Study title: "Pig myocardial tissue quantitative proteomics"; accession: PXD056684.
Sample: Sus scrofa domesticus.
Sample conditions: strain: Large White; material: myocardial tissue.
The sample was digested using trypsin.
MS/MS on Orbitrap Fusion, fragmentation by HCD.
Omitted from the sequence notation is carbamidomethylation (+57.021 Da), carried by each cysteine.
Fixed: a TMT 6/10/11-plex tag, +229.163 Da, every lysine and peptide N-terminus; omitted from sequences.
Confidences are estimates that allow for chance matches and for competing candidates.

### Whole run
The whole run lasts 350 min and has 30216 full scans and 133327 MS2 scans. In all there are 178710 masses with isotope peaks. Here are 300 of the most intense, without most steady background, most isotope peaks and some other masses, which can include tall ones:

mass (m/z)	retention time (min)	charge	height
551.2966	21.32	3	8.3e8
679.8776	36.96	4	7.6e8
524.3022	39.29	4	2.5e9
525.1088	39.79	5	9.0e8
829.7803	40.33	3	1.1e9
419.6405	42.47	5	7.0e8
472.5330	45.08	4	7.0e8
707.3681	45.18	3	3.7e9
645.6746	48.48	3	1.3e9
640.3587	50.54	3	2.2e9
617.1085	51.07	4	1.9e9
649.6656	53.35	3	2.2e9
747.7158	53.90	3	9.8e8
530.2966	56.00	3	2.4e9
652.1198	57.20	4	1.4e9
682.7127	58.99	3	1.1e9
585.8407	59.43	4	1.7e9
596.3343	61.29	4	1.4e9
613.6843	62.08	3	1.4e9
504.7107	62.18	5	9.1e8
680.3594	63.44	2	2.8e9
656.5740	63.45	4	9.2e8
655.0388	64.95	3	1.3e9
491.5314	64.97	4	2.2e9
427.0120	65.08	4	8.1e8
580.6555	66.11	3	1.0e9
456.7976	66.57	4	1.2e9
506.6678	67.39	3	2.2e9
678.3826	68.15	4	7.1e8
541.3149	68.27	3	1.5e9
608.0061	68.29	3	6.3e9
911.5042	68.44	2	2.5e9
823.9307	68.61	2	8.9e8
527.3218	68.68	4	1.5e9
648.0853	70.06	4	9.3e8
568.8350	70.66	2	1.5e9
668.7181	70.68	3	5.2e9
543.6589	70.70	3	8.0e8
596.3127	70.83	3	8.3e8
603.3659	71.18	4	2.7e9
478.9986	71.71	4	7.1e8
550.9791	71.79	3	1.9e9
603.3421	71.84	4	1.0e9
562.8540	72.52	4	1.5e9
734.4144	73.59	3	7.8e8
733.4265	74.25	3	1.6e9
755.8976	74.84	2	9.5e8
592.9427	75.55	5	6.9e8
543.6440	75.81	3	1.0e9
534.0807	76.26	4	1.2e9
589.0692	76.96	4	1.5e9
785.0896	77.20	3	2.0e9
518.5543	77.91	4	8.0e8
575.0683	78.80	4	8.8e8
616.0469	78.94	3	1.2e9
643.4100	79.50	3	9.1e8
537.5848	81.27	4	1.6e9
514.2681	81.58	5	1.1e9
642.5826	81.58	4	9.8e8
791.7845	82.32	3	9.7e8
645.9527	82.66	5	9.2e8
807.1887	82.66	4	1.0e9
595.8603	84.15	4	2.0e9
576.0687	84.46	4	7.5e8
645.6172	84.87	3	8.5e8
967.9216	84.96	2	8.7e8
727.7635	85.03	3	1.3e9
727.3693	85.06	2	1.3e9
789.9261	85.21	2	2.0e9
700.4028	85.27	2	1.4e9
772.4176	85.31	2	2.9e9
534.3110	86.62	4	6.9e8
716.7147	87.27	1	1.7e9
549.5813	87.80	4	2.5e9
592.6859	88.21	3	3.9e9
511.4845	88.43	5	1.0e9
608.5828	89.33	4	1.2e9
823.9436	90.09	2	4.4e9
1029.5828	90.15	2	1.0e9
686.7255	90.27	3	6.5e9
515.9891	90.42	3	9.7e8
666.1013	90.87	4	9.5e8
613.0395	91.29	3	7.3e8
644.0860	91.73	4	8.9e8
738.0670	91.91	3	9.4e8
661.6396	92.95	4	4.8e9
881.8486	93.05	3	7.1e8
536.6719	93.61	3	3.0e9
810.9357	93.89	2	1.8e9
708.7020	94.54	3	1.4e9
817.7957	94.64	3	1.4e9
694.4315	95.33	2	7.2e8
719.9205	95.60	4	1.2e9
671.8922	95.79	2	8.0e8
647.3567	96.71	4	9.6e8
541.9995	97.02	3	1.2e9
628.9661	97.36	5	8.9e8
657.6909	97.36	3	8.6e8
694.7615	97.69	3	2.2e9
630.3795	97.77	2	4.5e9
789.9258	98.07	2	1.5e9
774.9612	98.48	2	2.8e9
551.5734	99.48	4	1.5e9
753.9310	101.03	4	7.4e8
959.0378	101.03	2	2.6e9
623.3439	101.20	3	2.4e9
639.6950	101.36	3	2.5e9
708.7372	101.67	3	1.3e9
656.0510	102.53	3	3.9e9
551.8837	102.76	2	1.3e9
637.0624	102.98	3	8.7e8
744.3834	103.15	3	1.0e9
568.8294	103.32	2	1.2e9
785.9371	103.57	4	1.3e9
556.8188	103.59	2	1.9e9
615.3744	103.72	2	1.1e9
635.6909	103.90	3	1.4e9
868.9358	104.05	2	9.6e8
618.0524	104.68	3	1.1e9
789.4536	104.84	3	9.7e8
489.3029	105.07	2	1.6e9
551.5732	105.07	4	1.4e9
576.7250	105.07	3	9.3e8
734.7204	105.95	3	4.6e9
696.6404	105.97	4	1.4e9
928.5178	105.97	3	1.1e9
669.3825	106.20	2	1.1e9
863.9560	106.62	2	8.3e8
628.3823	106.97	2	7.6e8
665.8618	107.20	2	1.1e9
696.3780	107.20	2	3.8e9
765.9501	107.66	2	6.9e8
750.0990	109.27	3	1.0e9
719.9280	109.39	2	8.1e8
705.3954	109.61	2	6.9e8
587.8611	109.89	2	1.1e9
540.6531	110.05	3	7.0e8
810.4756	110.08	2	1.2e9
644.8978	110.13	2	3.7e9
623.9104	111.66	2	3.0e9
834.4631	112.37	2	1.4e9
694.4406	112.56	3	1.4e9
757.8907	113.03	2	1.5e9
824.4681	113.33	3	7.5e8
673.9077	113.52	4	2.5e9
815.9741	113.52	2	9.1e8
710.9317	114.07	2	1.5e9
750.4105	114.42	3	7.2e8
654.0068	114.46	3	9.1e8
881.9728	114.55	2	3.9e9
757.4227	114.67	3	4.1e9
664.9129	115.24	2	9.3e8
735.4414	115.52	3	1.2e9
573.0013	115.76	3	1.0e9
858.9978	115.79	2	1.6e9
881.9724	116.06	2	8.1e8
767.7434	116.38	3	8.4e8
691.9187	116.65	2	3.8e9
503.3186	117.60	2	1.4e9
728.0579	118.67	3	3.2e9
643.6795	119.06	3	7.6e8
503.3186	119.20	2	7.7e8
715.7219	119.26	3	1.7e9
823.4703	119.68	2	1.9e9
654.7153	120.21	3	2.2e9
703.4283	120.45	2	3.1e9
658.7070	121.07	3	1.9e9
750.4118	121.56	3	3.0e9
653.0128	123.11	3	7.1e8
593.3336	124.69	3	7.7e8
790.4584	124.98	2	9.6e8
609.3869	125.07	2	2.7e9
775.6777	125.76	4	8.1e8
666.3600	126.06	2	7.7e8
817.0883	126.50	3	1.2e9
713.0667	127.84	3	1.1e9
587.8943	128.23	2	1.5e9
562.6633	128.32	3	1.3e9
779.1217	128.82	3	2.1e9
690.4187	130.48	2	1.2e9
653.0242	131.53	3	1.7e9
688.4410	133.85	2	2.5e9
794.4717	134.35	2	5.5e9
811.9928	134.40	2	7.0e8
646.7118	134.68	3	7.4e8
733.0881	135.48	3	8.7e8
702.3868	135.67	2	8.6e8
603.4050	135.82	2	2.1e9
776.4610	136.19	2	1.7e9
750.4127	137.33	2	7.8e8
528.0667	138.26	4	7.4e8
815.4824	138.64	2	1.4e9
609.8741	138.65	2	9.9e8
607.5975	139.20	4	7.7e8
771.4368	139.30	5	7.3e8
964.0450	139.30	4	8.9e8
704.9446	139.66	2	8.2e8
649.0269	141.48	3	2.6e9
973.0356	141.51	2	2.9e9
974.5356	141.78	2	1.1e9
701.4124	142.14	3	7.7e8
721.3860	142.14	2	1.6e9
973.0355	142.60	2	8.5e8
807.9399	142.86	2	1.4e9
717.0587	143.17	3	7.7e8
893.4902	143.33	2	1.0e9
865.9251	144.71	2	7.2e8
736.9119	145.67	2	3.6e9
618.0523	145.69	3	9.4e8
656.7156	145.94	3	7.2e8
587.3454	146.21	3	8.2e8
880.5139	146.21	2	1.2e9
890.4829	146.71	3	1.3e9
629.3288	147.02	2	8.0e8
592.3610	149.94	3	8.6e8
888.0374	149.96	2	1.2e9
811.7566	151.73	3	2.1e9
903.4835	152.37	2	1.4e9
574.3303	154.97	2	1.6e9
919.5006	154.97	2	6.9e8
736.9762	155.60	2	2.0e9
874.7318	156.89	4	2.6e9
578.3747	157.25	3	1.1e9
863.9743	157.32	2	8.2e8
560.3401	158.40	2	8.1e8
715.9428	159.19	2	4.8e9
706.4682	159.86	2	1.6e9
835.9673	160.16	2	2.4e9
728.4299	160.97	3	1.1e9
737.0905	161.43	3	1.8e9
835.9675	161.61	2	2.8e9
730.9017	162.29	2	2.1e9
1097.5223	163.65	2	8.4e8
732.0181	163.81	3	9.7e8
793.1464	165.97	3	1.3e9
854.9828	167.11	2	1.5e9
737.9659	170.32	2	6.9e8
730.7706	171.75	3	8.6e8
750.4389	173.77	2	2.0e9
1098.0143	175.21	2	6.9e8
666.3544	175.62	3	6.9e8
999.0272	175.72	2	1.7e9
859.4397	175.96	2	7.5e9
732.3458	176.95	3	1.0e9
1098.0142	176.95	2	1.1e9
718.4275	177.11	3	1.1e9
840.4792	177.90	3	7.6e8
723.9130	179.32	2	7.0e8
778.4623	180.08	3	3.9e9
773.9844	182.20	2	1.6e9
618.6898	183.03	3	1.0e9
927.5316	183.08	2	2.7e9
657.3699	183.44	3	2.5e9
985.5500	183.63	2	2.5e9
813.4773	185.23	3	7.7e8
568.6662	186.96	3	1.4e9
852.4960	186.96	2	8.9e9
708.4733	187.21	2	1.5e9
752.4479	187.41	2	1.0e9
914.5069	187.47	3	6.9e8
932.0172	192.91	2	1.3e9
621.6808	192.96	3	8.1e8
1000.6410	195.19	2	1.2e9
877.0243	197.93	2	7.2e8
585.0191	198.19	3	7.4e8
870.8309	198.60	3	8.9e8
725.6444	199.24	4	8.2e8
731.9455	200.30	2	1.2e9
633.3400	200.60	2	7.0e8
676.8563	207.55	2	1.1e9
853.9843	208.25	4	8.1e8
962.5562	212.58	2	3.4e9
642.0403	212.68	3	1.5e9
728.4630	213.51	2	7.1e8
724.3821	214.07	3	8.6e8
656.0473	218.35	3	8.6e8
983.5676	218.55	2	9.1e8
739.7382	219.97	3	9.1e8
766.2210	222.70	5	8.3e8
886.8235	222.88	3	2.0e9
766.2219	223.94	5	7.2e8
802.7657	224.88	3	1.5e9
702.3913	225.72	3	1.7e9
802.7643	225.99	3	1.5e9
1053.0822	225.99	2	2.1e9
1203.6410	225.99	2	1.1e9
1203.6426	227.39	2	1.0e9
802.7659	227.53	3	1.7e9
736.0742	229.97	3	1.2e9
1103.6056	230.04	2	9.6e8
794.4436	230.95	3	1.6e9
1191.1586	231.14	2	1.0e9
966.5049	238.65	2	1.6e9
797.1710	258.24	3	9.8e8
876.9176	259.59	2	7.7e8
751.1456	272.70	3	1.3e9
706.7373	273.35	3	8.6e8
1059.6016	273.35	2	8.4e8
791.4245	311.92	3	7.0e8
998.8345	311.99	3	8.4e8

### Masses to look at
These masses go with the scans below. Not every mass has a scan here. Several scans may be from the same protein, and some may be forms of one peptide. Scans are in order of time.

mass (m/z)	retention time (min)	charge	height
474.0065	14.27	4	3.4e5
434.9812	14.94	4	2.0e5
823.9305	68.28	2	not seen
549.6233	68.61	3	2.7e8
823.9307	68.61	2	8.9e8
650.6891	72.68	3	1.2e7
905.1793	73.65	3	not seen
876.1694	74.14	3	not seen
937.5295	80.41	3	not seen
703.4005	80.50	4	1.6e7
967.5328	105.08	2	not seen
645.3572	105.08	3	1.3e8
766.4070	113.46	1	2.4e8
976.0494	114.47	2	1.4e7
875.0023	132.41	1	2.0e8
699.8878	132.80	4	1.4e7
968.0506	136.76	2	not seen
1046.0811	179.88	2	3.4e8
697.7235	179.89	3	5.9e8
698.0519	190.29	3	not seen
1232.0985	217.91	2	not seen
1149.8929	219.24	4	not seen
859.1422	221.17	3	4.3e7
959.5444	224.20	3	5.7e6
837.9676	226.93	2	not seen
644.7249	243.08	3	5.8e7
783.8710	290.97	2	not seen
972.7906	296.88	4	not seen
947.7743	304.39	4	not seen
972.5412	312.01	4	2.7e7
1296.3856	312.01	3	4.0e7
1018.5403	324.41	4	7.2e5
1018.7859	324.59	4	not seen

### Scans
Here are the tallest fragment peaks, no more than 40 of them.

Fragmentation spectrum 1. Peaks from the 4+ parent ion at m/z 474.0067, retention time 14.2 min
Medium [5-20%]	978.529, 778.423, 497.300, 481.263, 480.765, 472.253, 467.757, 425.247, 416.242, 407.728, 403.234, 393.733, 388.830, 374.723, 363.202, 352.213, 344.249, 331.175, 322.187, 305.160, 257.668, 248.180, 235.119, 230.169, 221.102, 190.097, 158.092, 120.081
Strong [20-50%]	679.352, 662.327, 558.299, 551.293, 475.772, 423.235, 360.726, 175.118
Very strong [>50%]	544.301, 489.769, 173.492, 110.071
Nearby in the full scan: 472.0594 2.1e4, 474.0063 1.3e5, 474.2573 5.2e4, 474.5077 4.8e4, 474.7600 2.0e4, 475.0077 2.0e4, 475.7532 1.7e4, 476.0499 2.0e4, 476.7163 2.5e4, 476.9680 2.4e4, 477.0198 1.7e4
Interpretation: RQPHTEHVQQTFR
Certainty: very high, 99%
Protein: Heat shock protein beta-7 (HSPB7, A0A8W4FRH2)
Fragment ions: 175.12 -> y(1), 322.19 -> y(2), 423.24 -> y(3), 551.29 -> y(4), 679.35 -> y(5), 778.42 -> y(6), 257.67 -> b(2)²⁺, 374.72 -> b(4)²⁺, 425.25 -> b(5)²⁺, 978.53 -> b(6), 489.77 -> b(6)²⁺, 558.30 -> b(7)²⁺, 158.09 -> y(1)-NH3, 305.16 -> y(2)-NH3, 662.33 -> y(5)-NH3, 331.18 -> y(5)-H2O²⁺, 497.30 -> b(2)-NH3, 416.24 -> b(5)-H2O²⁺, 480.77 -> b(6)-H2O²⁺, 235.12 -> internal PH, 110.07 -> Imm-H, 120.08 -> Imm-F, 230.17 -> intact tag, 481.26 -> b(6)-H2O²⁺ 13C

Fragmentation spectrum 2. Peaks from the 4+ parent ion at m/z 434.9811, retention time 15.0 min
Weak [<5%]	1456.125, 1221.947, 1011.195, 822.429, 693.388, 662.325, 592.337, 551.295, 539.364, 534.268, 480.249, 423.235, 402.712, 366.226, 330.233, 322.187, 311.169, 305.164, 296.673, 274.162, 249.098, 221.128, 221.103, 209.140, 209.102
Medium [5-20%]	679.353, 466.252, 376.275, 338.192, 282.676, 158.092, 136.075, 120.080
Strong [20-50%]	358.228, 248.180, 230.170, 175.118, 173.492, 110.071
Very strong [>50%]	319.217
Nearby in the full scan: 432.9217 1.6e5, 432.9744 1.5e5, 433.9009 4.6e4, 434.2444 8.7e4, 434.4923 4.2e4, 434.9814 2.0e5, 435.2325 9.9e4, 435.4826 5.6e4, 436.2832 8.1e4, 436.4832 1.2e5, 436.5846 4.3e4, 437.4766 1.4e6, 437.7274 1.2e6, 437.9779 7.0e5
Against scan 1, this peptide measures about 156.10 Da lighter. Recurring here: that scan's y(1), y(2), y(3), y(4) and y(5). Shifted by that mass, divided by the ion's charge: scan 1's b(4)²⁺ to 296.67 (b(3)²⁺ here), b(6) to 822.43 (b(5) here), b(7)²⁺ to 480.25 (b(6)²⁺ here).
Interpretation: QPHTEHVQQTFR
Certainty: very high, 99%
Protein: Heat shock protein beta-7 (HSPB7, A0A8W4FRH2)
Fragment ions: 175.12 -> y(1), 322.19 -> y(2), 423.24 -> y(3), 551.30 -> y(4), 679.35 -> y(5), 358.23 -> b(1), 592.34 -> b(3), 296.67 -> b(3)²⁺, 693.39 -> b(4), 822.43 -> b(5), 480.25 -> b(6)²⁺, 158.09 -> y(1)-NH3, 305.16 -> y(2)-NH3, 534.27 -> y(4)-NH3, 662.33 -> y(5)-NH3, 338.19 -> b(4)-H2O²⁺, 402.71 -> b(5)-H2O²⁺, 330.23 -> a(1), 110.07 -> Imm-H, 120.08 -> Imm-F, 230.17 -> intact tag

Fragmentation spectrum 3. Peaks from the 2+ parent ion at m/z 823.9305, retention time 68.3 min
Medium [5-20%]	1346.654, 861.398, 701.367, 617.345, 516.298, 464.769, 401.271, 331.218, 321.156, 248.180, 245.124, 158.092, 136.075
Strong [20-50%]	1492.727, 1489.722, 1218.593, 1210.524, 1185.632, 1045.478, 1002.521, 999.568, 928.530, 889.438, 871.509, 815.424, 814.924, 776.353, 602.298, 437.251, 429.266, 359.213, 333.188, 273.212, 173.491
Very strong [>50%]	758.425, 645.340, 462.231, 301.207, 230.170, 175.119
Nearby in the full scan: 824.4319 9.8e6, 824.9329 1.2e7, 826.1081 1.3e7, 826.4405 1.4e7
Interpretation: AQSELLGAADEASR
Certainty: very high, 99%
Protein: ATP synthase F(1) complex subunit delta, mitochondrial (A0A8D1ULK3)
Fragment ions: 175.12 -> y(1), 333.19 -> y(3), 462.23 -> y(4), 776.35 -> y(8), 889.44 -> y(9), 1002.52 -> y(10), 1218.59 -> y(12), 1346.65 -> y(13), 301.21 -> b(1), 429.27 -> b(2), 516.30 -> b(3), 645.34 -> b(4), 758.43 -> b(5), 871.51 -> b(6), 928.53 -> b(7), 999.57 -> b(8), 1185.63 -> b(10), 158.09 -> y(1)-NH3, 245.12 -> y(2)-NH3, 273.21 -> a(1), 401.27 -> a(2), 617.35 -> a(4), 814.92 -> precursor-H2O²⁺, 815.42 -> precursor-NH3²⁺, 230.17 -> intact tag

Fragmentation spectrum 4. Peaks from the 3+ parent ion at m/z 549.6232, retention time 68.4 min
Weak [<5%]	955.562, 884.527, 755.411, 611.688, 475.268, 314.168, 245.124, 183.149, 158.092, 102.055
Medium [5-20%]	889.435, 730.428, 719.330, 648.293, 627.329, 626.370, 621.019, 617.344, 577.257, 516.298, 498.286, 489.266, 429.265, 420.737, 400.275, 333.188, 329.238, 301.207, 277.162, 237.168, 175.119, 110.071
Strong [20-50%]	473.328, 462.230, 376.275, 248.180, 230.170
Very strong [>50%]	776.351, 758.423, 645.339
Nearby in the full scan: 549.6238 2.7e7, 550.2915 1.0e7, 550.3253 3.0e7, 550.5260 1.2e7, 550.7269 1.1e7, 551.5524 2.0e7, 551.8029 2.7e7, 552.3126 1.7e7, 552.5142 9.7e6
Same neutral mass as scan 3, in a different charge state and at about the same time. The peaks in common include scan 3's b(3), b(4), b(5), y(1), y(3), y(4), y(8) and y(9).
Interpretation: AQSELLGAADEASR
Certainty: very high, 99%
Protein: ATP synthase F(1) complex subunit delta, mitochondrial (A0A8D1ULK3)
Fragment ions: 175.12 -> y(1), 333.19 -> y(3), 462.23 -> y(4), 577.26 -> y(5), 648.29 -> y(6), 719.33 -> y(7), 776.35 -> y(8), 889.44 -> y(9), 301.21 -> b(1), 429.27 -> b(2), 516.30 -> b(3), 645.34 -> b(4), 758.42 -> b(5), 158.09 -> y(1)-NH3, 245.12 -> y(2)-NH3, 498.29 -> b(3)-H2O, 627.33 -> b(4)-H2O, 617.34 -> a(4), 730.43 -> a(5), 102.06 -> Imm-E, 230.17 -> intact tag

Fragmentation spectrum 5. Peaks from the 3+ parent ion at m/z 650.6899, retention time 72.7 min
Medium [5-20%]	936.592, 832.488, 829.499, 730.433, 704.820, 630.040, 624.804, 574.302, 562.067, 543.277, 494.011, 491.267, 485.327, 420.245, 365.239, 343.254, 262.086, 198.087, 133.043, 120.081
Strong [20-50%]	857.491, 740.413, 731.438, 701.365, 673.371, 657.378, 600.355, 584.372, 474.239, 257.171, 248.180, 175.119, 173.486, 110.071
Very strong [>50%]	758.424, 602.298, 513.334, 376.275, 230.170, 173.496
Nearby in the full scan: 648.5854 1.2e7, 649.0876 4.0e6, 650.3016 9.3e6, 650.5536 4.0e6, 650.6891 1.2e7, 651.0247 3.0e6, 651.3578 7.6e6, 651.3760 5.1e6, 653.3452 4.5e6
Interpretation: LAADGTVM[Oxidation]NTFAHK
Certainty: very high, 99%
Protein: Heat shock protein beta-7 (HSPB7, A0A8W4FRH2)
Fragment ions: 376.28 -> y(1), 513.33 -> y(2), 257.17 -> y(2)²⁺, 584.37 -> y(3), 731.44 -> y(4), 832.49 -> y(5), 343.25 -> b(1), 485.33 -> b(3), 600.36 -> b(4), 657.38 -> b(5), 758.42 -> b(6), 857.49 -> b(7), 740.41 -> b(6)-H2O, 730.43 -> a(6), 829.50 -> a(7), 262.09 -> internal M[Oxidation]N, 110.07 -> Imm-H, 120.08 -> Imm-F, 230.17 -> intact tag

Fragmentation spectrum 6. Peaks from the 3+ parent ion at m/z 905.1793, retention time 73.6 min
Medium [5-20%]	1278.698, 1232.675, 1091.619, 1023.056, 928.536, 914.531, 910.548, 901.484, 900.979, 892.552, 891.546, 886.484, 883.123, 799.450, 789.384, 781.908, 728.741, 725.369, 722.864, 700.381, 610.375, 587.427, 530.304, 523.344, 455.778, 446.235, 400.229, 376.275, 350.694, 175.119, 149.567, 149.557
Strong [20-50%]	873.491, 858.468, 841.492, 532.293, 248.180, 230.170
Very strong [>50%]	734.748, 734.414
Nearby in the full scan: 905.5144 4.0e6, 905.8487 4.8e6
Interpretation: SSQPAVSQAGAVVSKPTTLPSSR
Certainty: high, 90%
Protein: NADH dehydrogenase [ubiquinone] iron-sulfur protein 7, mitochondrial (A0A480XA41)
Fragment ions: 175.12 -> y(1), 446.24 -> y(4), 858.47 -> y(8), 914.53 -> y(16)²⁺, 1091.62 -> y(20)²⁺, 532.29 -> b(3), 700.38 -> b(5), 799.45 -> b(6), 886.48 -> b(7), 928.54 -> b(15)²⁺, 841.49 -> y(15)-H2O²⁺, 230.17 -> intact tag

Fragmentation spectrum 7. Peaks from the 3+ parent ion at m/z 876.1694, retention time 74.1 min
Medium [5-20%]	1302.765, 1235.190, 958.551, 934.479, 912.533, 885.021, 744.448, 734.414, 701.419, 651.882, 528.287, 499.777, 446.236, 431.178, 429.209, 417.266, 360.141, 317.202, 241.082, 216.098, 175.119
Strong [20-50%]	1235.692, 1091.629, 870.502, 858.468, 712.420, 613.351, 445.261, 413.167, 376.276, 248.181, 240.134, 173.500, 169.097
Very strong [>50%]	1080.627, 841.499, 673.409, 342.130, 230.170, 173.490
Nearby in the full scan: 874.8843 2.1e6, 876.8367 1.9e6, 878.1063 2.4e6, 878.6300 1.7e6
Against scan 6, the neutral mass is about 87.03 Da lighter. The peaks in common include scan 6's y(1), y(4), y(8) and y(20)²⁺. Moved by the same mass, divided by the ion's charge: scan 6's b(3) to 445.26 (b(2) here), b(5) to 613.35 (b(4) here), b(6) to 712.42 (b(5) here), b(15)²⁺ to 885.02 (b(14)²⁺ here).
Interpretation: SQPAVSQAGAVVSKPTTLPSSR
Certainty: high, 90%
Protein: NADH dehydrogenase [ubiquinone] iron-sulfur protein 7, mitochondrial (A0A480XA41)
Fragment ions: 175.12 -> y(1), 446.24 -> y(4), 858.47 -> y(8), 1302.77 -> y(10), 651.88 -> y(10)²⁺, 701.42 -> y(11)²⁺, 1091.63 -> y(20)²⁺, 317.20 -> b(1), 445.26 -> b(2), 613.35 -> b(4), 712.42 -> b(5), 885.02 -> b(14)²⁺, 429.21 -> y(4)-NH3, 841.50 -> y(15)-H2O²⁺, 417.27 -> a(2), 870.50 -> precursor-NH3³⁺, 230.17 -> intact tag

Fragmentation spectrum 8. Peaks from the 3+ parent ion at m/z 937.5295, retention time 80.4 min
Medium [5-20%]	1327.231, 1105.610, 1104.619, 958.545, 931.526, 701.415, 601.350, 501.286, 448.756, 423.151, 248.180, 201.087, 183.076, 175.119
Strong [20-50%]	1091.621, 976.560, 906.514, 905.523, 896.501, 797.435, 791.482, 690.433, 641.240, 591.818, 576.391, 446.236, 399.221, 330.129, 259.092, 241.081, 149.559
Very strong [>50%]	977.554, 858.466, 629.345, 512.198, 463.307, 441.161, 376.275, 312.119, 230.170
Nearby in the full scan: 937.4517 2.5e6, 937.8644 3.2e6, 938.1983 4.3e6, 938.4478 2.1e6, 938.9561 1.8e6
Against scan 6, the neutral mass is about 97.05 Da heavier. Shared peaks include that scan's y(1), y(4), y(8) and y(20)²⁺. Shifted by that mass: scan 6's b(3) to 629.35 (b(4) here), b(5) to 797.44 (b(6) here), b(6) to 896.50 (b(7) here).
Interpretation: PSSQPAVSQAGAVVSKPTTLPSSR
Certainty: high, 90%
Protein: NADH dehydrogenase [ubiquinone] iron-sulfur protein 7, mitochondrial (A0A480XA41)
Fragment ions: 175.12 -> y(1), 446.24 -> y(4), 858.47 -> y(8), 701.42 -> y(11)²⁺, 1091.62 -> y(20)²⁺, 501.29 -> b(3), 629.35 -> b(4), 797.44 -> b(6), 896.50 -> b(7), 905.52 -> y(16)-H2O²⁺, 601.35 -> a(4), 931.53 -> precursor-H2O³⁺, 399.22 -> internal TLPS, 230.17 -> intact tag

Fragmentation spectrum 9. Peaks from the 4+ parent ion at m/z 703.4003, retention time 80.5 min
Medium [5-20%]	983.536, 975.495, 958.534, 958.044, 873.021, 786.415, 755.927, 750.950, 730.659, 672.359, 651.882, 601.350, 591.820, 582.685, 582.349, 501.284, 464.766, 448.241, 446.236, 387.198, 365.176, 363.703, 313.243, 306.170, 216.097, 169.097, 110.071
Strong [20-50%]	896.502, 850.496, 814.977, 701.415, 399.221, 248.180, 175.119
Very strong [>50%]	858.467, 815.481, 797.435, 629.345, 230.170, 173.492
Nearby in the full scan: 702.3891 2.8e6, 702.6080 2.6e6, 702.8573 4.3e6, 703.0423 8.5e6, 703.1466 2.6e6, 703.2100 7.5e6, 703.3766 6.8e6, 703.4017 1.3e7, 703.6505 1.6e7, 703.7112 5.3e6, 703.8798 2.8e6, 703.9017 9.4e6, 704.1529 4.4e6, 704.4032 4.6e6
The same neutral mass as scan 8, in a different charge state and at about the same time. The peaks in common include scan 8's b(3), b(4), b(6), b(7), y(1), y(4), y(8) and y(11)²⁺.
Interpretation: PSSQPAVSQAGAVVSKPTTLPSSR
Certainty: very high, 99%
Protein: NADH dehydrogenase [ubiquinone] iron-sulfur protein 7, mitochondrial (A0A480XA41)
Fragment ions: 175.12 -> y(1), 446.24 -> y(4), 858.47 -> y(8), 651.88 -> y(10)²⁺, 701.42 -> y(11)²⁺, 750.95 -> y(12)²⁺, 814.98 -> y(14)²⁺, 850.50 -> y(15)²⁺, 958.04 -> y(17)²⁺, 501.28 -> b(3), 629.35 -> b(4), 797.44 -> b(6), 896.50 -> b(7), 983.54 -> b(8), 601.35 -> a(4), 169.10 -> internal PA, 216.10 -> internal SQ, 399.22 -> internal TLPS, 230.17 -> intact tag, 815.48 -> y(14)²⁺ 13C

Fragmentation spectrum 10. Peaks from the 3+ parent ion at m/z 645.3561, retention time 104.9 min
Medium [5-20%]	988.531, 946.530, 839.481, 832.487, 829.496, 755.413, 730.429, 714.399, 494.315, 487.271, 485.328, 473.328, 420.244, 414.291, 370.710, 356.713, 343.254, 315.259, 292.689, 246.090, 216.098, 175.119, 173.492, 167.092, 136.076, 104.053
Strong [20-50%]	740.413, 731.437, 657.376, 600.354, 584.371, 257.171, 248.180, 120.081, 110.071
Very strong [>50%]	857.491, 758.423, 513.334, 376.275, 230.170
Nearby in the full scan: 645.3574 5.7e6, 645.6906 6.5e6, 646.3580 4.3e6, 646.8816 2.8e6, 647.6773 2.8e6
Compared with scan 5, the neutral mass is about 16.00 Da lighter. Shared peaks include scan 5's b(6), b(7), y(1), y(2), y(2)²⁺, y(3), y(4) and y(5).
Interpretation: LAADGTVMNTFAHK
Certainty: very high, 99%
Protein: Heat shock protein beta-7 (HSPB7, A0A8W4FRH2)
Fragment ions: 376.28 -> y(1), 513.33 -> y(2), 257.17 -> y(2)²⁺, 584.37 -> y(3), 292.69 -> y(3)²⁺, 731.44 -> y(4), 832.49 -> y(5), 946.53 -> y(6), 343.25 -> b(1), 414.29 -> b(2), 485.33 -> b(3), 600.35 -> b(4), 657.38 -> b(5), 758.42 -> b(6), 857.49 -> b(7), 988.53 -> b(8), 740.41 -> b(6)-H2O, 839.48 -> b(7)-H2O, 315.26 -> a(1), 730.43 -> a(6), 829.50 -> a(7), 216.10 -> internal NT, 246.09 -> internal MN, 104.05 -> Imm-M, 110.07 -> Imm-H, 120.08 -> Imm-F, 230.17 -> intact tag

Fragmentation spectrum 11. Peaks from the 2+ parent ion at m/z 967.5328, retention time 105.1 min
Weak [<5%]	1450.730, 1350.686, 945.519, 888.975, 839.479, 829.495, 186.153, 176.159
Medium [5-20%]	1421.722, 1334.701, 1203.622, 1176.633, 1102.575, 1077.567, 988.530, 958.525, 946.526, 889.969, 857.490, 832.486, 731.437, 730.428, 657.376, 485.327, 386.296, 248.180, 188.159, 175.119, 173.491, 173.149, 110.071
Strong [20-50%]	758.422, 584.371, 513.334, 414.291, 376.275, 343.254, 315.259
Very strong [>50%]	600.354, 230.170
The same neutral mass as scan 10, in a different charge state and at about the same time. Recurring here: that scan's b(7), b(8), y(1), y(2), y(3), y(4), y(5) and y(6).
Interpretation: LAADGTVMNTFAHK
Certainty: very high, 99%
Protein: Heat shock protein beta-7 (HSPB7, A0A8W4FRH2)
Fragment ions: 376.28 -> y(1), 513.33 -> y(2), 584.37 -> y(3), 731.44 -> y(4), 832.49 -> y(5), 946.53 -> y(6), 1077.57 -> y(7), 1176.63 -> y(8), 1334.70 -> y(10), 343.25 -> b(1), 414.29 -> b(2), 485.33 -> b(3), 600.35 -> b(4), 657.38 -> b(5), 758.42 -> b(6), 857.49 -> b(7), 988.53 -> b(8), 1102.58 -> b(9), 1203.62 -> b(10), 1350.69 -> b(11), 1421.72 -> b(12), 839.48 -> b(7)-H2O, 315.26 -> a(1), 386.30 -> a(2), 730.43 -> a(6), 829.50 -> a(7), 958.53 -> precursor-H2O²⁺, 110.07 -> Imm-H, 230.17 -> intact tag

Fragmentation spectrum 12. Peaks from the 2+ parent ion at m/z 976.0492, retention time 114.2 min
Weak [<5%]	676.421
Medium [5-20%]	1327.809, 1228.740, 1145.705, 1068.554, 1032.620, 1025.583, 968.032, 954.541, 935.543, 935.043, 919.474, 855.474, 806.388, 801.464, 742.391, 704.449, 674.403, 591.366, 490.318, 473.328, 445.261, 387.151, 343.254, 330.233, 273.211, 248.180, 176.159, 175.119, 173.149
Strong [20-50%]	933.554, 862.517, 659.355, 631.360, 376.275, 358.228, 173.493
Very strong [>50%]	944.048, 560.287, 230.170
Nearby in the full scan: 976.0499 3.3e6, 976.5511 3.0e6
Interpretation: QSDVM[Oxidation]IVAGTLTNK
Certainty: very high, 99%
Protein: NADH dehydrogenase [ubiquinone] iron-sulfur protein 7, mitochondrial (A0A480XA41)
Fragment ions: 376.28 -> y(1), 490.32 -> y(2), 591.37 -> y(3), 704.45 -> y(4), 862.52 -> y(6), 933.55 -> y(7), 1032.62 -> y(8), 1145.71 -> y(9), 358.23 -> b(1), 445.26 -> b(2), 560.29 -> b(3), 659.36 -> b(4), 806.39 -> b(5), 919.47 -> b(6), 1228.74 -> y(10)-CH4SO, 1327.81 -> y(11)-CH4SO, 742.39 -> b(5)-CH4SO, 855.47 -> b(6)-CH4SO, 954.54 -> b(7)-CH4SO, 1025.58 -> b(8)-CH4SO, 330.23 -> a(1), 631.36 -> a(4), 944.05 -> precursor-CH4SO²⁺, 230.17 -> intact tag

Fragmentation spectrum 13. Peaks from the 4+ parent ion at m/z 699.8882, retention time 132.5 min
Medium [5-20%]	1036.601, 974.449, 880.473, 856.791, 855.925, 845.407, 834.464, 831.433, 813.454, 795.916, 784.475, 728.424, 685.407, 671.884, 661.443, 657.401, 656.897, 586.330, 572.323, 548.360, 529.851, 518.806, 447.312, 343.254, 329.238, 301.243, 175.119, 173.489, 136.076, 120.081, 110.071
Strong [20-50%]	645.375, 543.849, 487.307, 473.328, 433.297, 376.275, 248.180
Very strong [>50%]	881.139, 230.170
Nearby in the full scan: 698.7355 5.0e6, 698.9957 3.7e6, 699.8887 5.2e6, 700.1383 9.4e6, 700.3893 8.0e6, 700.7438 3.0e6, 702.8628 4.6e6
Interpretation: LNVEVDAAPPVDLNKILDDMR as its M+1 isotope
Certainty: very low, 35%
Alternatives: LRERTVHTVGSPPPPPSARPSGDR as its M+1 isotope - very low, 10%
The evidence is split between these peptides.
Protein: IF rod domain-containing protein (A0A4X1UAD3), if the peptide is right
Fragment ions (first sequence): 175.12 -> y(1), 343.25 -> b(1), 685.41 -> b(4), 784.48 -> b(5), 230.17 -> intact tag

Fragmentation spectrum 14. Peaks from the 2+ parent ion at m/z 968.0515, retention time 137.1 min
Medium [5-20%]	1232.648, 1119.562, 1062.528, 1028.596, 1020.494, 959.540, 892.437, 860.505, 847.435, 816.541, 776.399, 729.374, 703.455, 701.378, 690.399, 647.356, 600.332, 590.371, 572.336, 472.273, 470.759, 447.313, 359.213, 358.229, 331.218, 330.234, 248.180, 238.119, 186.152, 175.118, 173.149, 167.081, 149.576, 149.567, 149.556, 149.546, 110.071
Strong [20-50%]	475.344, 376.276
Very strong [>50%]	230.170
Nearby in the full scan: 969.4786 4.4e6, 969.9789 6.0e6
Interpretation: QNQEYQVLLDVK
Certainty: very high, 99%
Protein: IF rod domain-containing protein (A0A4X1UAD3)
Fragment ions: 376.28 -> y(1), 475.34 -> y(2), 590.37 -> y(3), 703.46 -> y(4), 816.54 -> y(5), 358.23 -> b(1), 472.27 -> b(2), 600.33 -> b(3), 729.37 -> b(4), 892.44 -> b(5), 1020.49 -> b(6), 1119.56 -> b(7), 1232.65 -> b(8), 330.23 -> a(1), 572.34 -> a(3), 701.38 -> a(4), 959.54 -> precursor-NH3²⁺, 230.17 -> intact tag

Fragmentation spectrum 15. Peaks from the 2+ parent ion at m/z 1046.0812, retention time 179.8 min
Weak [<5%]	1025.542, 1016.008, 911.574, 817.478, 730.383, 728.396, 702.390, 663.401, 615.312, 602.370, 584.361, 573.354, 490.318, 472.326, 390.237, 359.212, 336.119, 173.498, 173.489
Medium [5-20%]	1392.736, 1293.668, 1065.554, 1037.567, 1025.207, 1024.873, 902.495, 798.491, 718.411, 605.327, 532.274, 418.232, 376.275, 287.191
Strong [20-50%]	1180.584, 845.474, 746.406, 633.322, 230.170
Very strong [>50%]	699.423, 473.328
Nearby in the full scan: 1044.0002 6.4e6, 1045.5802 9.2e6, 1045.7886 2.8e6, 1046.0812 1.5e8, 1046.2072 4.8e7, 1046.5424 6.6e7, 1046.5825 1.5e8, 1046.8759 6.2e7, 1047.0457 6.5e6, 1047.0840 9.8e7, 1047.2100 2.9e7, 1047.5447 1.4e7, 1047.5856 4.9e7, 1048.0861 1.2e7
Interpretation: GMNTLVGYDLVPEPK
Certainty: very high, 99%
Protein: Cytochrome c oxidase subunit 5A, mitochondrial (COX5A, A0A4X1TPC0)
Fragment ions: 376.28 -> y(1), 473.33 -> y(2), 602.37 -> y(3), 699.42 -> y(4), 798.49 -> y(5), 911.57 -> y(6), 287.19 -> b(1), 418.23 -> b(2), 532.27 -> b(3), 633.32 -> b(4), 746.41 -> b(5), 845.47 -> b(6), 902.50 -> b(7), 1065.55 -> b(8), 1180.58 -> b(9), 1293.67 -> b(10), 1392.74 -> b(11), 584.36 -> y(3)-H2O, 615.31 -> b(4)-H2O, 728.40 -> b(5)-H2O, 390.24 -> a(2), 605.33 -> a(4), 718.41 -> a(5), 817.48 -> a(6), 1037.57 -> precursor-NH3²⁺, 336.12 -> internal GYD, 230.17 -> intact tag

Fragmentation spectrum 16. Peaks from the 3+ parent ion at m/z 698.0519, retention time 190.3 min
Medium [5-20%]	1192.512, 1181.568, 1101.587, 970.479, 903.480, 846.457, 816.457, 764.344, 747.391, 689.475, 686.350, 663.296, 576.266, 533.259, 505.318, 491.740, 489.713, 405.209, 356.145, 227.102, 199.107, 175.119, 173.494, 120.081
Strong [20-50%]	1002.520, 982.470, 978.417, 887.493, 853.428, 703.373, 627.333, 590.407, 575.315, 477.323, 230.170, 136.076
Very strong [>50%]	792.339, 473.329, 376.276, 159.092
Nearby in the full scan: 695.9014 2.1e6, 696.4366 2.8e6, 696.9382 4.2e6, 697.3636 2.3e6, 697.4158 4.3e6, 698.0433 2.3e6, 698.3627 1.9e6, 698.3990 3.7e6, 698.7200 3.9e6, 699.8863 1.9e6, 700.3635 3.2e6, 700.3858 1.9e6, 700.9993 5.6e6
Relative to scan 15, the neutral mass is about 0.99 Da heavier. Recurring here: scan 15's y(1) and y(2). Shifted by that mass: that scan's b(3) to 533.26, b(5) to 747.39, b(6) to 846.46, b(7) to 903.48, b(9) to 1181.57.
Interpretation: GMN[Deamidated]TLVGYDLVPEPK
Certainty: high, 95%
Protein: Cytochrome c oxidase subunit 5A, mitochondrial (COX5A, A0A4X1TPC0)
Fragment ions: 376.28 -> y(1), 473.33 -> y(2), 533.26 -> b(3), 747.39 -> b(5), 846.46 -> b(6), 903.48 -> b(7), 1181.57 -> b(9), 136.08 -> Imm-Y, 230.17 -> intact tag

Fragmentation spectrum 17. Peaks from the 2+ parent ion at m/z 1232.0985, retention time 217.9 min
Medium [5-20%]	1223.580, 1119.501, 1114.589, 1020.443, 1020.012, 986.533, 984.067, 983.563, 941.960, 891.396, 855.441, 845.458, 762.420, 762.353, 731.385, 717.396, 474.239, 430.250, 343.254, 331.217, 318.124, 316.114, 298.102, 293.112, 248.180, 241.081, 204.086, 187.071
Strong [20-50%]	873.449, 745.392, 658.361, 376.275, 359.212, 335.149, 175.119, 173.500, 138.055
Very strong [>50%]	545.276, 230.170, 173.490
Interpretation: not identified

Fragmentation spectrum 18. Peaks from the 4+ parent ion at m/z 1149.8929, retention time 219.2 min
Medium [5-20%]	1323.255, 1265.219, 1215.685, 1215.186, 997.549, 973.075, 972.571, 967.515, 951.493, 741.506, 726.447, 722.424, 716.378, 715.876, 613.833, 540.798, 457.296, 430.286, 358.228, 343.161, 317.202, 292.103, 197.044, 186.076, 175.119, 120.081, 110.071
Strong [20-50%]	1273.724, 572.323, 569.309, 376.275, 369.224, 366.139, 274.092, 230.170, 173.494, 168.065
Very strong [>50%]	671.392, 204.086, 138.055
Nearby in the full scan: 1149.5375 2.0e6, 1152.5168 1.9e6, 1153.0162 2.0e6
Interpretation: QVDVPTQTGAFGILASHVPTLQVLRPGLVVVHAEDGTTSK
Certainty: low, 60%
Protein: ATP synthase F(1) complex subunit delta, mitochondrial (A0A8D1ULK3), if the peptide is right
Fragment ions: 376.28 -> y(1), 722.42 -> y(5), 1273.72 -> y(22)²⁺, 1323.26 -> y(23)²⁺, 358.23 -> b(1), 457.30 -> b(2), 572.32 -> b(3), 671.39 -> b(4), 997.55 -> b(7), 1265.22 -> y(22)-NH3²⁺, 967.52 -> b(17)-H2O²⁺, 110.07 -> Imm-H, 120.08 -> Imm-F, 230.17 -> intact tag

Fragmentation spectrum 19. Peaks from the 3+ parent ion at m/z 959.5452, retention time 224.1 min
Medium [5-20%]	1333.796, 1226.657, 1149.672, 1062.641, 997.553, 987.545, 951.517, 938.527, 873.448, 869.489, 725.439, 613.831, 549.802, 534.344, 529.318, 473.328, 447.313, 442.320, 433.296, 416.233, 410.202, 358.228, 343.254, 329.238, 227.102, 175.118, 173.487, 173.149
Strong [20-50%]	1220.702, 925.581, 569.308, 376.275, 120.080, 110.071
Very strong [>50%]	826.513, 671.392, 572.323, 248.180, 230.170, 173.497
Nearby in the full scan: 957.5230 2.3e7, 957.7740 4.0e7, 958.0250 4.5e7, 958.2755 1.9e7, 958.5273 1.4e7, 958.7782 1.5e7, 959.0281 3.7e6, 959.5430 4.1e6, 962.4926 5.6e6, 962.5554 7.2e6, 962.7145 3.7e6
Interpretation: QVDVPTQTGAFGILASHVPTLQVLR
Certainty: very high, 99%
Protein: ATP synthase F(1) complex subunit delta, mitochondrial (A0A8D1ULK3)
Fragment ions: 175.12 -> y(1), 826.51 -> y(7), 925.58 -> y(8), 1062.64 -> y(9), 1149.67 -> y(10), 1220.70 -> y(11), 1333.80 -> y(12), 358.23 -> b(1), 572.32 -> b(3), 671.39 -> b(4), 869.49 -> b(6), 997.55 -> b(7), 1226.66 -> b(10), 110.07 -> Imm-H, 120.08 -> Imm-F, 230.17 -> intact tag

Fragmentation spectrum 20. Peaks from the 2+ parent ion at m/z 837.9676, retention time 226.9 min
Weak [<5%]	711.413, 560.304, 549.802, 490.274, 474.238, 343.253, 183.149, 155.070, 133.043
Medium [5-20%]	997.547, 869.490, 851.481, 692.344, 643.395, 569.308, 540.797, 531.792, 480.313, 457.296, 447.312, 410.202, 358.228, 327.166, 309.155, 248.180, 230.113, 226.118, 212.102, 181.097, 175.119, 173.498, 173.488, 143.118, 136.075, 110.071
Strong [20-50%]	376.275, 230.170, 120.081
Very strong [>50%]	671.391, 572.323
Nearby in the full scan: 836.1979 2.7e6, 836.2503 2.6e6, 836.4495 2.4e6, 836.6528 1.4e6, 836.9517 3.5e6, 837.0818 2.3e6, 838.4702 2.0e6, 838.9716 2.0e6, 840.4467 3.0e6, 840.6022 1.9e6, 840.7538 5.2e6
Against scan 19, this peptide measures about 1201.69 Da lighter. The peaks in common include that scan's b(1), b(3), b(4), b(6) and b(7).
Interpretation: QVDVPTQTGAFGIL
Certainty: moderate, 75%
Protein: ATP synthase F(1) complex subunit delta, mitochondrial (A0A8D1ULK3), if the peptide is right
Fragment ions: 358.23 -> b(1), 457.30 -> b(2), 572.32 -> b(3), 671.39 -> b(4), 869.49 -> b(6), 997.55 -> b(7), 851.48 -> b(6)-H2O, 643.40 -> a(4), 212.10 -> internal TQ-H2O, 230.11 -> internal TQ, 309.16 -> internal PTQ-H2O, 327.17 -> internal PTQ, 120.08 -> Imm-F, 230.17 -> intact tag

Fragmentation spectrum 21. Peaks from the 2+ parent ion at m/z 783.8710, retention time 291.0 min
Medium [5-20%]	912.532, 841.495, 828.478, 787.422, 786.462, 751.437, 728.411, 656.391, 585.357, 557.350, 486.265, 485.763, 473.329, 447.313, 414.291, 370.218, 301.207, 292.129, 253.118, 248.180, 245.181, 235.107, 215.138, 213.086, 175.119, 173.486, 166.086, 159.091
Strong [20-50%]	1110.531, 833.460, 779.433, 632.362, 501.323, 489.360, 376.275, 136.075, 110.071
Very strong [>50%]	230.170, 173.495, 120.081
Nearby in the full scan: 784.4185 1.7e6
Interpretation: ALSMFSEDFGSF
Certainty: very high, 99%
Protein: Heat shock protein beta-7 (HSPB7, A0A8W4FRH2)
Fragment ions: 166.09 -> y(1), 253.12 -> y(2), 301.21 -> b(1), 414.29 -> b(2), 501.32 -> b(3), 632.36 -> b(4), 779.43 -> b(5), 1110.53 -> b(8), 235.11 -> y(2)-H2O, 292.13 -> y(3)-H2O, 473.33 -> a(3), 751.44 -> a(5), 120.08 -> Imm-F, 230.17 -> intact tag

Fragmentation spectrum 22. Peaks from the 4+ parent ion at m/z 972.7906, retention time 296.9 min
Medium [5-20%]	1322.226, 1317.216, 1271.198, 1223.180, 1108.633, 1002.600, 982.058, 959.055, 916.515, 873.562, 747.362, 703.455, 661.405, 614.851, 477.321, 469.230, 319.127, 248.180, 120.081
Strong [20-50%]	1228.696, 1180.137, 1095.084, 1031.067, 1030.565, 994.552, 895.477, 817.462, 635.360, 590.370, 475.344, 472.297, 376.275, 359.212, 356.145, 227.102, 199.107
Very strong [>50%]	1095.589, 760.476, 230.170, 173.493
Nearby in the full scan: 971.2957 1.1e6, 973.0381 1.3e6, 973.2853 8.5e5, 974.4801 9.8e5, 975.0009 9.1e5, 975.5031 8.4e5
Interpretation: EIYPYVIQELRPTLN[Deamidated]ELGISTPEELGLDKV
Certainty: high, 90%
Protein: Cytochrome c oxidase subunit 5A, mitochondrial (COX5A, A0A4X1TPC0)
Fragment ions: 475.34 -> y(2), 590.37 -> y(3), 703.46 -> y(4), 760.48 -> y(5), 873.56 -> y(6), 1002.60 -> y(7), 1228.70 -> y(9), 614.85 -> y(9)²⁺, 359.21 -> b(1), 472.30 -> b(2), 635.36 -> b(3), 895.48 -> b(5), 994.55 -> b(6), 817.46 -> b(11)²⁺, 916.52 -> b(13)²⁺, 1030.57 -> b(15)²⁺, 1095.08 -> b(16)²⁺, 1180.14 -> b(18)²⁺, 1271.20 -> b(20)-H2O²⁺, 199.11 -> internal PT, 227.10 -> internal PE, 356.15 -> internal PEE, 469.23 -> internal PEEL, 230.17 -> intact tag, 1031.07 -> b(15)²⁺ 13C, 1095.59 -> b(16)²⁺ 13C

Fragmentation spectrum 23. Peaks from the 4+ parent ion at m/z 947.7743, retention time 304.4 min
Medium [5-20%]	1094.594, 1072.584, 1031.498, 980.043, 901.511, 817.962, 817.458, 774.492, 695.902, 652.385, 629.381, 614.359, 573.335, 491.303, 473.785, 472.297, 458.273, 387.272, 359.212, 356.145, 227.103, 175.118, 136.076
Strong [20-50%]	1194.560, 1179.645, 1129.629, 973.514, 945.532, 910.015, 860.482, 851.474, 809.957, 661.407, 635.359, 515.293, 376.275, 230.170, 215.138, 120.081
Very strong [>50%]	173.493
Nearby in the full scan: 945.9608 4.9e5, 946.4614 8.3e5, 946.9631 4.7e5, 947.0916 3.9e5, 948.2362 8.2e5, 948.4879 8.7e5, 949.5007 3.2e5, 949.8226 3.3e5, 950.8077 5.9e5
Relative to scan 22, the neutral mass is about 100.07 Da lighter. Recurring here: that scan's b(1), b(2), b(3) and b(11)²⁺.
Interpretation: EIYPYVIQELRPTLNELGISTPEELGLDK
Certainty: high, 90%
Protein: Cytochrome c oxidase subunit 5A, mitochondrial (COX5A, A0A4X1TPC0)
Fragment ions: 376.28 -> y(1), 491.30 -> y(2), 661.41 -> y(4), 774.49 -> y(5), 1129.63 -> y(8), 359.21 -> b(1), 472.30 -> b(2), 635.36 -> b(3), 817.46 -> b(11)²⁺, 1094.59 -> b(16)²⁺, 1179.65 -> b(18)²⁺, 356.15 -> internal PEE, 136.08 -> Imm-Y, 230.17 -> intact tag, 817.96 -> b(11)²⁺ 13C

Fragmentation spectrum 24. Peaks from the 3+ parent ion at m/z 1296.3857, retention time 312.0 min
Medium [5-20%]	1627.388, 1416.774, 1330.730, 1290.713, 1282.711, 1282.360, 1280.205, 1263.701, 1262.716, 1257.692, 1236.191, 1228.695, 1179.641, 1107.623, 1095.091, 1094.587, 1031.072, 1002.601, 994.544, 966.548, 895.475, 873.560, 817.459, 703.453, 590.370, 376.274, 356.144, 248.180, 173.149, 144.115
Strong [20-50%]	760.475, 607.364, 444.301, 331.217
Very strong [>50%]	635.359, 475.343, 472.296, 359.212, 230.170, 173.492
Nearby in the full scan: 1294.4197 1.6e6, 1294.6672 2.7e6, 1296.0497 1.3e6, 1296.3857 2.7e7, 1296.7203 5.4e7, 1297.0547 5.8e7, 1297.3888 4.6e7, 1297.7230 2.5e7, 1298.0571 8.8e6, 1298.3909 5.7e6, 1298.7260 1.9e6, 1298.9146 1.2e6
Relative to scan 22, the neutral mass is about 1.00 Da lighter. Recurring here: that scan's b(11)²⁺, y(2), y(3), y(4), y(5), y(6), y(7) and y(9). Shifted by that mass, divided by the ion's charge: that scan's b(16)²⁺ to 1094.59, b(18)²⁺ to 1179.64.
Interpretation: EIYPYVIQELRPTLNELGISTPEELGLDKV
Certainty: very high, 99%
Protein: Cytochrome c oxidase subunit 5A, mitochondrial (COX5A, A0A4X1TPC0)
Fragment ions: 475.34 -> y(2), 590.37 -> y(3), 703.45 -> y(4), 760.48 -> y(5), 873.56 -> y(6), 1002.60 -> y(7), 1228.70 -> y(9), 1416.77 -> y(11), 359.21 -> b(1), 472.30 -> b(2), 635.36 -> b(3), 895.48 -> b(5), 994.54 -> b(6), 1107.62 -> b(7), 817.46 -> b(11)²⁺, 1094.59 -> b(16)²⁺, 1179.64 -> b(18)²⁺, 1236.19 -> b(19)²⁺, 331.22 -> a(1), 444.30 -> a(2), 607.36 -> a(3), 966.55 -> a(6), 1290.71 -> precursor-NH3³⁺, 356.14 -> internal PEE, 230.17 -> intact tag, 1095.09 -> b(16)²⁺ 13C

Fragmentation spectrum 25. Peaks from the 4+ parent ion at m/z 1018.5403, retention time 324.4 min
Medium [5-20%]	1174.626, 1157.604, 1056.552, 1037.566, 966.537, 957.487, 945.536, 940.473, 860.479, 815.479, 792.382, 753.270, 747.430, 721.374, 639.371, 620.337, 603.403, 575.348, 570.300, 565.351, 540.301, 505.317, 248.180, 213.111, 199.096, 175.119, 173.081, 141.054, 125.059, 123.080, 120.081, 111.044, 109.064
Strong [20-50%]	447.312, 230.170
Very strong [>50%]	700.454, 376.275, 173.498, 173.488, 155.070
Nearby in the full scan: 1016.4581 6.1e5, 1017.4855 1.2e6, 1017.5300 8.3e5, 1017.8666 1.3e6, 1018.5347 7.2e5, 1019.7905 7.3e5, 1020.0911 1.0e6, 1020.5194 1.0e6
Interpretation: YFVSSGSVTVNADSSVQLLAEEAVTLDMLDPGVAK
Certainty: high, 90%
Protein: ATP synthase F(1) complex subunit delta, mitochondrial (A0A8D1ULK3)
Fragment ions: 376.28 -> y(1), 447.31 -> y(2), 603.40 -> y(4), 700.45 -> y(5), 815.48 -> y(6), 1174.63 -> y(9), 540.30 -> b(2), 639.37 -> b(3), 957.49 -> b(7), 1056.55 -> b(8), 1157.60 -> b(9), 120.08 -> Imm-F, 230.17 -> intact tag

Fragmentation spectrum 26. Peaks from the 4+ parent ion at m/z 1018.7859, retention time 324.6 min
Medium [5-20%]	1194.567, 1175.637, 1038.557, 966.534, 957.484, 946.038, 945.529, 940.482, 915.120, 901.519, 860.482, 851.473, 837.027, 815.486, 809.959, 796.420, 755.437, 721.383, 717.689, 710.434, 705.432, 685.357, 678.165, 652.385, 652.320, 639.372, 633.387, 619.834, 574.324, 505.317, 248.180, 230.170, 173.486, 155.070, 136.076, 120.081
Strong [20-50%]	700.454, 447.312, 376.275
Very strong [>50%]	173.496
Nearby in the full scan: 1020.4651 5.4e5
Interpretation: YFVSSGSVTVNADSSVQLLAEEAVTLDMLDPGVAK as its M+1 isotope
Certainty: low, 55%
Protein: ATP synthase F(1) complex subunit delta, mitochondrial (A0A8D1ULK3), if the peptide is right
Fragment ions: 376.28 -> y(1), 447.31 -> y(2), 700.45 -> y(5), 815.49 -> y(6), 639.37 -> b(3), 957.48 -> b(7), 1038.56 -> b(8)-H2O, 120.08 -> Imm-F, 136.08 -> Imm-Y, 230.17 -> intact tag

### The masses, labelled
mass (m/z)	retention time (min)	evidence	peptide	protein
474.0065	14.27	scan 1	RQPHTEHVQQTFR	HSPB7
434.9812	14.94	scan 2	QPHTEHVQQTFR	HSPB7
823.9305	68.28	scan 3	AQSELLGAADEASR	ATP synthase F(1) complex subunit delta, mitochondrial (A0A8D1ULK3)
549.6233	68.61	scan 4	AQSELLGAADEASR	ATP synthase F(1) complex subunit delta, mitochondrial (A0A8D1ULK3)
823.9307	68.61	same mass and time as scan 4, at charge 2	AQSELLGAADEASR	ATP synthase F(1) complex subunit delta, mitochondrial (A0A8D1ULK3)
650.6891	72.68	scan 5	LAADGTVM[Oxidation]NTFAHK	HSPB7
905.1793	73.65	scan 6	SSQPAVSQAGAVVSKPTTLPSSR	NADH dehydrogenase [ubiquinone] iron-sulfur protein 7, mitochondrial (A0A480XA41)
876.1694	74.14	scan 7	SQPAVSQAGAVVSKPTTLPSSR	NADH dehydrogenase [ubiquinone] iron-sulfur protein 7, mitochondrial (A0A480XA41)
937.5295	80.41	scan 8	PSSQPAVSQAGAVVSKPTTLPSSR	NADH dehydrogenase [ubiquinone] iron-sulfur protein 7, mitochondrial (A0A480XA41)
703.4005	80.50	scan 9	PSSQPAVSQAGAVVSKPTTLPSSR	NADH dehydrogenase [ubiquinone] iron-sulfur protein 7, mitochondrial (A0A480XA41)
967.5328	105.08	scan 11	LAADGTVMNTFAHK	HSPB7
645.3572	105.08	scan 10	LAADGTVMNTFAHK	HSPB7
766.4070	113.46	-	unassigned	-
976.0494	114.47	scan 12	QSDVM[Oxidation]IVAGTLTNK	NADH dehydrogenase [ubiquinone] iron-sulfur protein 7, mitochondrial (A0A480XA41)
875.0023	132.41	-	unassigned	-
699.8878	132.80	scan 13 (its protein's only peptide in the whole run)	LNVEVDAAPPVDLNKILDDMR as its M+1 isotope (only a guess)	IF rod domain-containing protein (A0A4X1UAD3), if the peptide is right (rests on one peptide)
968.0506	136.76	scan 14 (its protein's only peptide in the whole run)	QNQEYQVLLDVK	IF rod domain-containing protein (A0A4X1UAD3) (rests on one peptide)
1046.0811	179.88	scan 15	GMNTLVGYDLVPEPK	COX5A
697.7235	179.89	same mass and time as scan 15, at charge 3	GMNTLVGYDLVPEPK	COX5A
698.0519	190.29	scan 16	GMN[Deamidated]TLVGYDLVPEPK	COX5A
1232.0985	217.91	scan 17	unassigned	-
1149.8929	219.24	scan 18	QVDVPTQTGAFGILASHVPTLQVLRPGLVVVHAEDGTTSK (uncertain)	ATP synthase F(1) complex subunit delta, mitochondrial (A0A8D1ULK3), if the peptide is right
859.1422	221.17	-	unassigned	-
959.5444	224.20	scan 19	QVDVPTQTGAFGILASHVPTLQVLR	ATP synthase F(1) complex subunit delta, mitochondrial (A0A8D1ULK3)
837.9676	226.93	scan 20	QVDVPTQTGAFGIL (uncertain)	ATP synthase F(1) complex subunit delta, mitochondrial (A0A8D1ULK3), if the peptide is right
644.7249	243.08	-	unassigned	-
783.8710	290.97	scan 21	ALSMFSEDFGSF	HSPB7
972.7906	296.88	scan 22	EIYPYVIQELRPTLN[Deamidated]ELGISTPEELGLDKV	COX5A
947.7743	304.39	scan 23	EIYPYVIQELRPTLNELGISTPEELGLDK	COX5A
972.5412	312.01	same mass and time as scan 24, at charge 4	EIYPYVIQELRPTLNELGISTPEELGLDKV	COX5A
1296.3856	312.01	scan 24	EIYPYVIQELRPTLNELGISTPEELGLDKV	COX5A
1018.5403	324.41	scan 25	YFVSSGSVTVNADSSVQLLAEEAVTLDMLDPGVAK	ATP synthase F(1) complex subunit delta, mitochondrial (A0A8D1ULK3)
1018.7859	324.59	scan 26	YFVSSGSVTVNADSSVQLLAEEAVTLDMLDPGVAK as its M+1 isotope (uncertain)	ATP synthase F(1) complex subunit delta, mitochondrial (A0A8D1ULK3), if the peptide is right

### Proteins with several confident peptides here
- Scans 1, 2, 5, 10, 11 and 21: 4 peptides of Heat shock protein beta-7 (HSPB7, A0A8W4FRH2). These scans cover residues 43-54, 116-129 and 157-169 of its 174 residues.
- Scans 3, 4, 19 and 25: 3 peptides of ATP synthase F(1) complex subunit delta, mitochondrial (A0A8D1ULK3). These scans cover residues 57-81, 97-131 and 137-150 of its 168 residues. Scans 18, 20 and 26 may belong here too.
- Scans 6, 7, 8, 9 and 12: 4 peptides of NADH dehydrogenase [ubiquinone] iron-sulfur protein 7, mitochondrial (A0A480XA41). These scans cover residues 19-42 and 99-112 of its 174 residues.
- Scans 15, 16, 22, 23 and 24: 3 peptides of Cytochrome c oxidase subunit 5A, mitochondrial (COX5A, A0A4X1TPC0). These scans cover residues 75-89 and 123-152 of its 152 residues.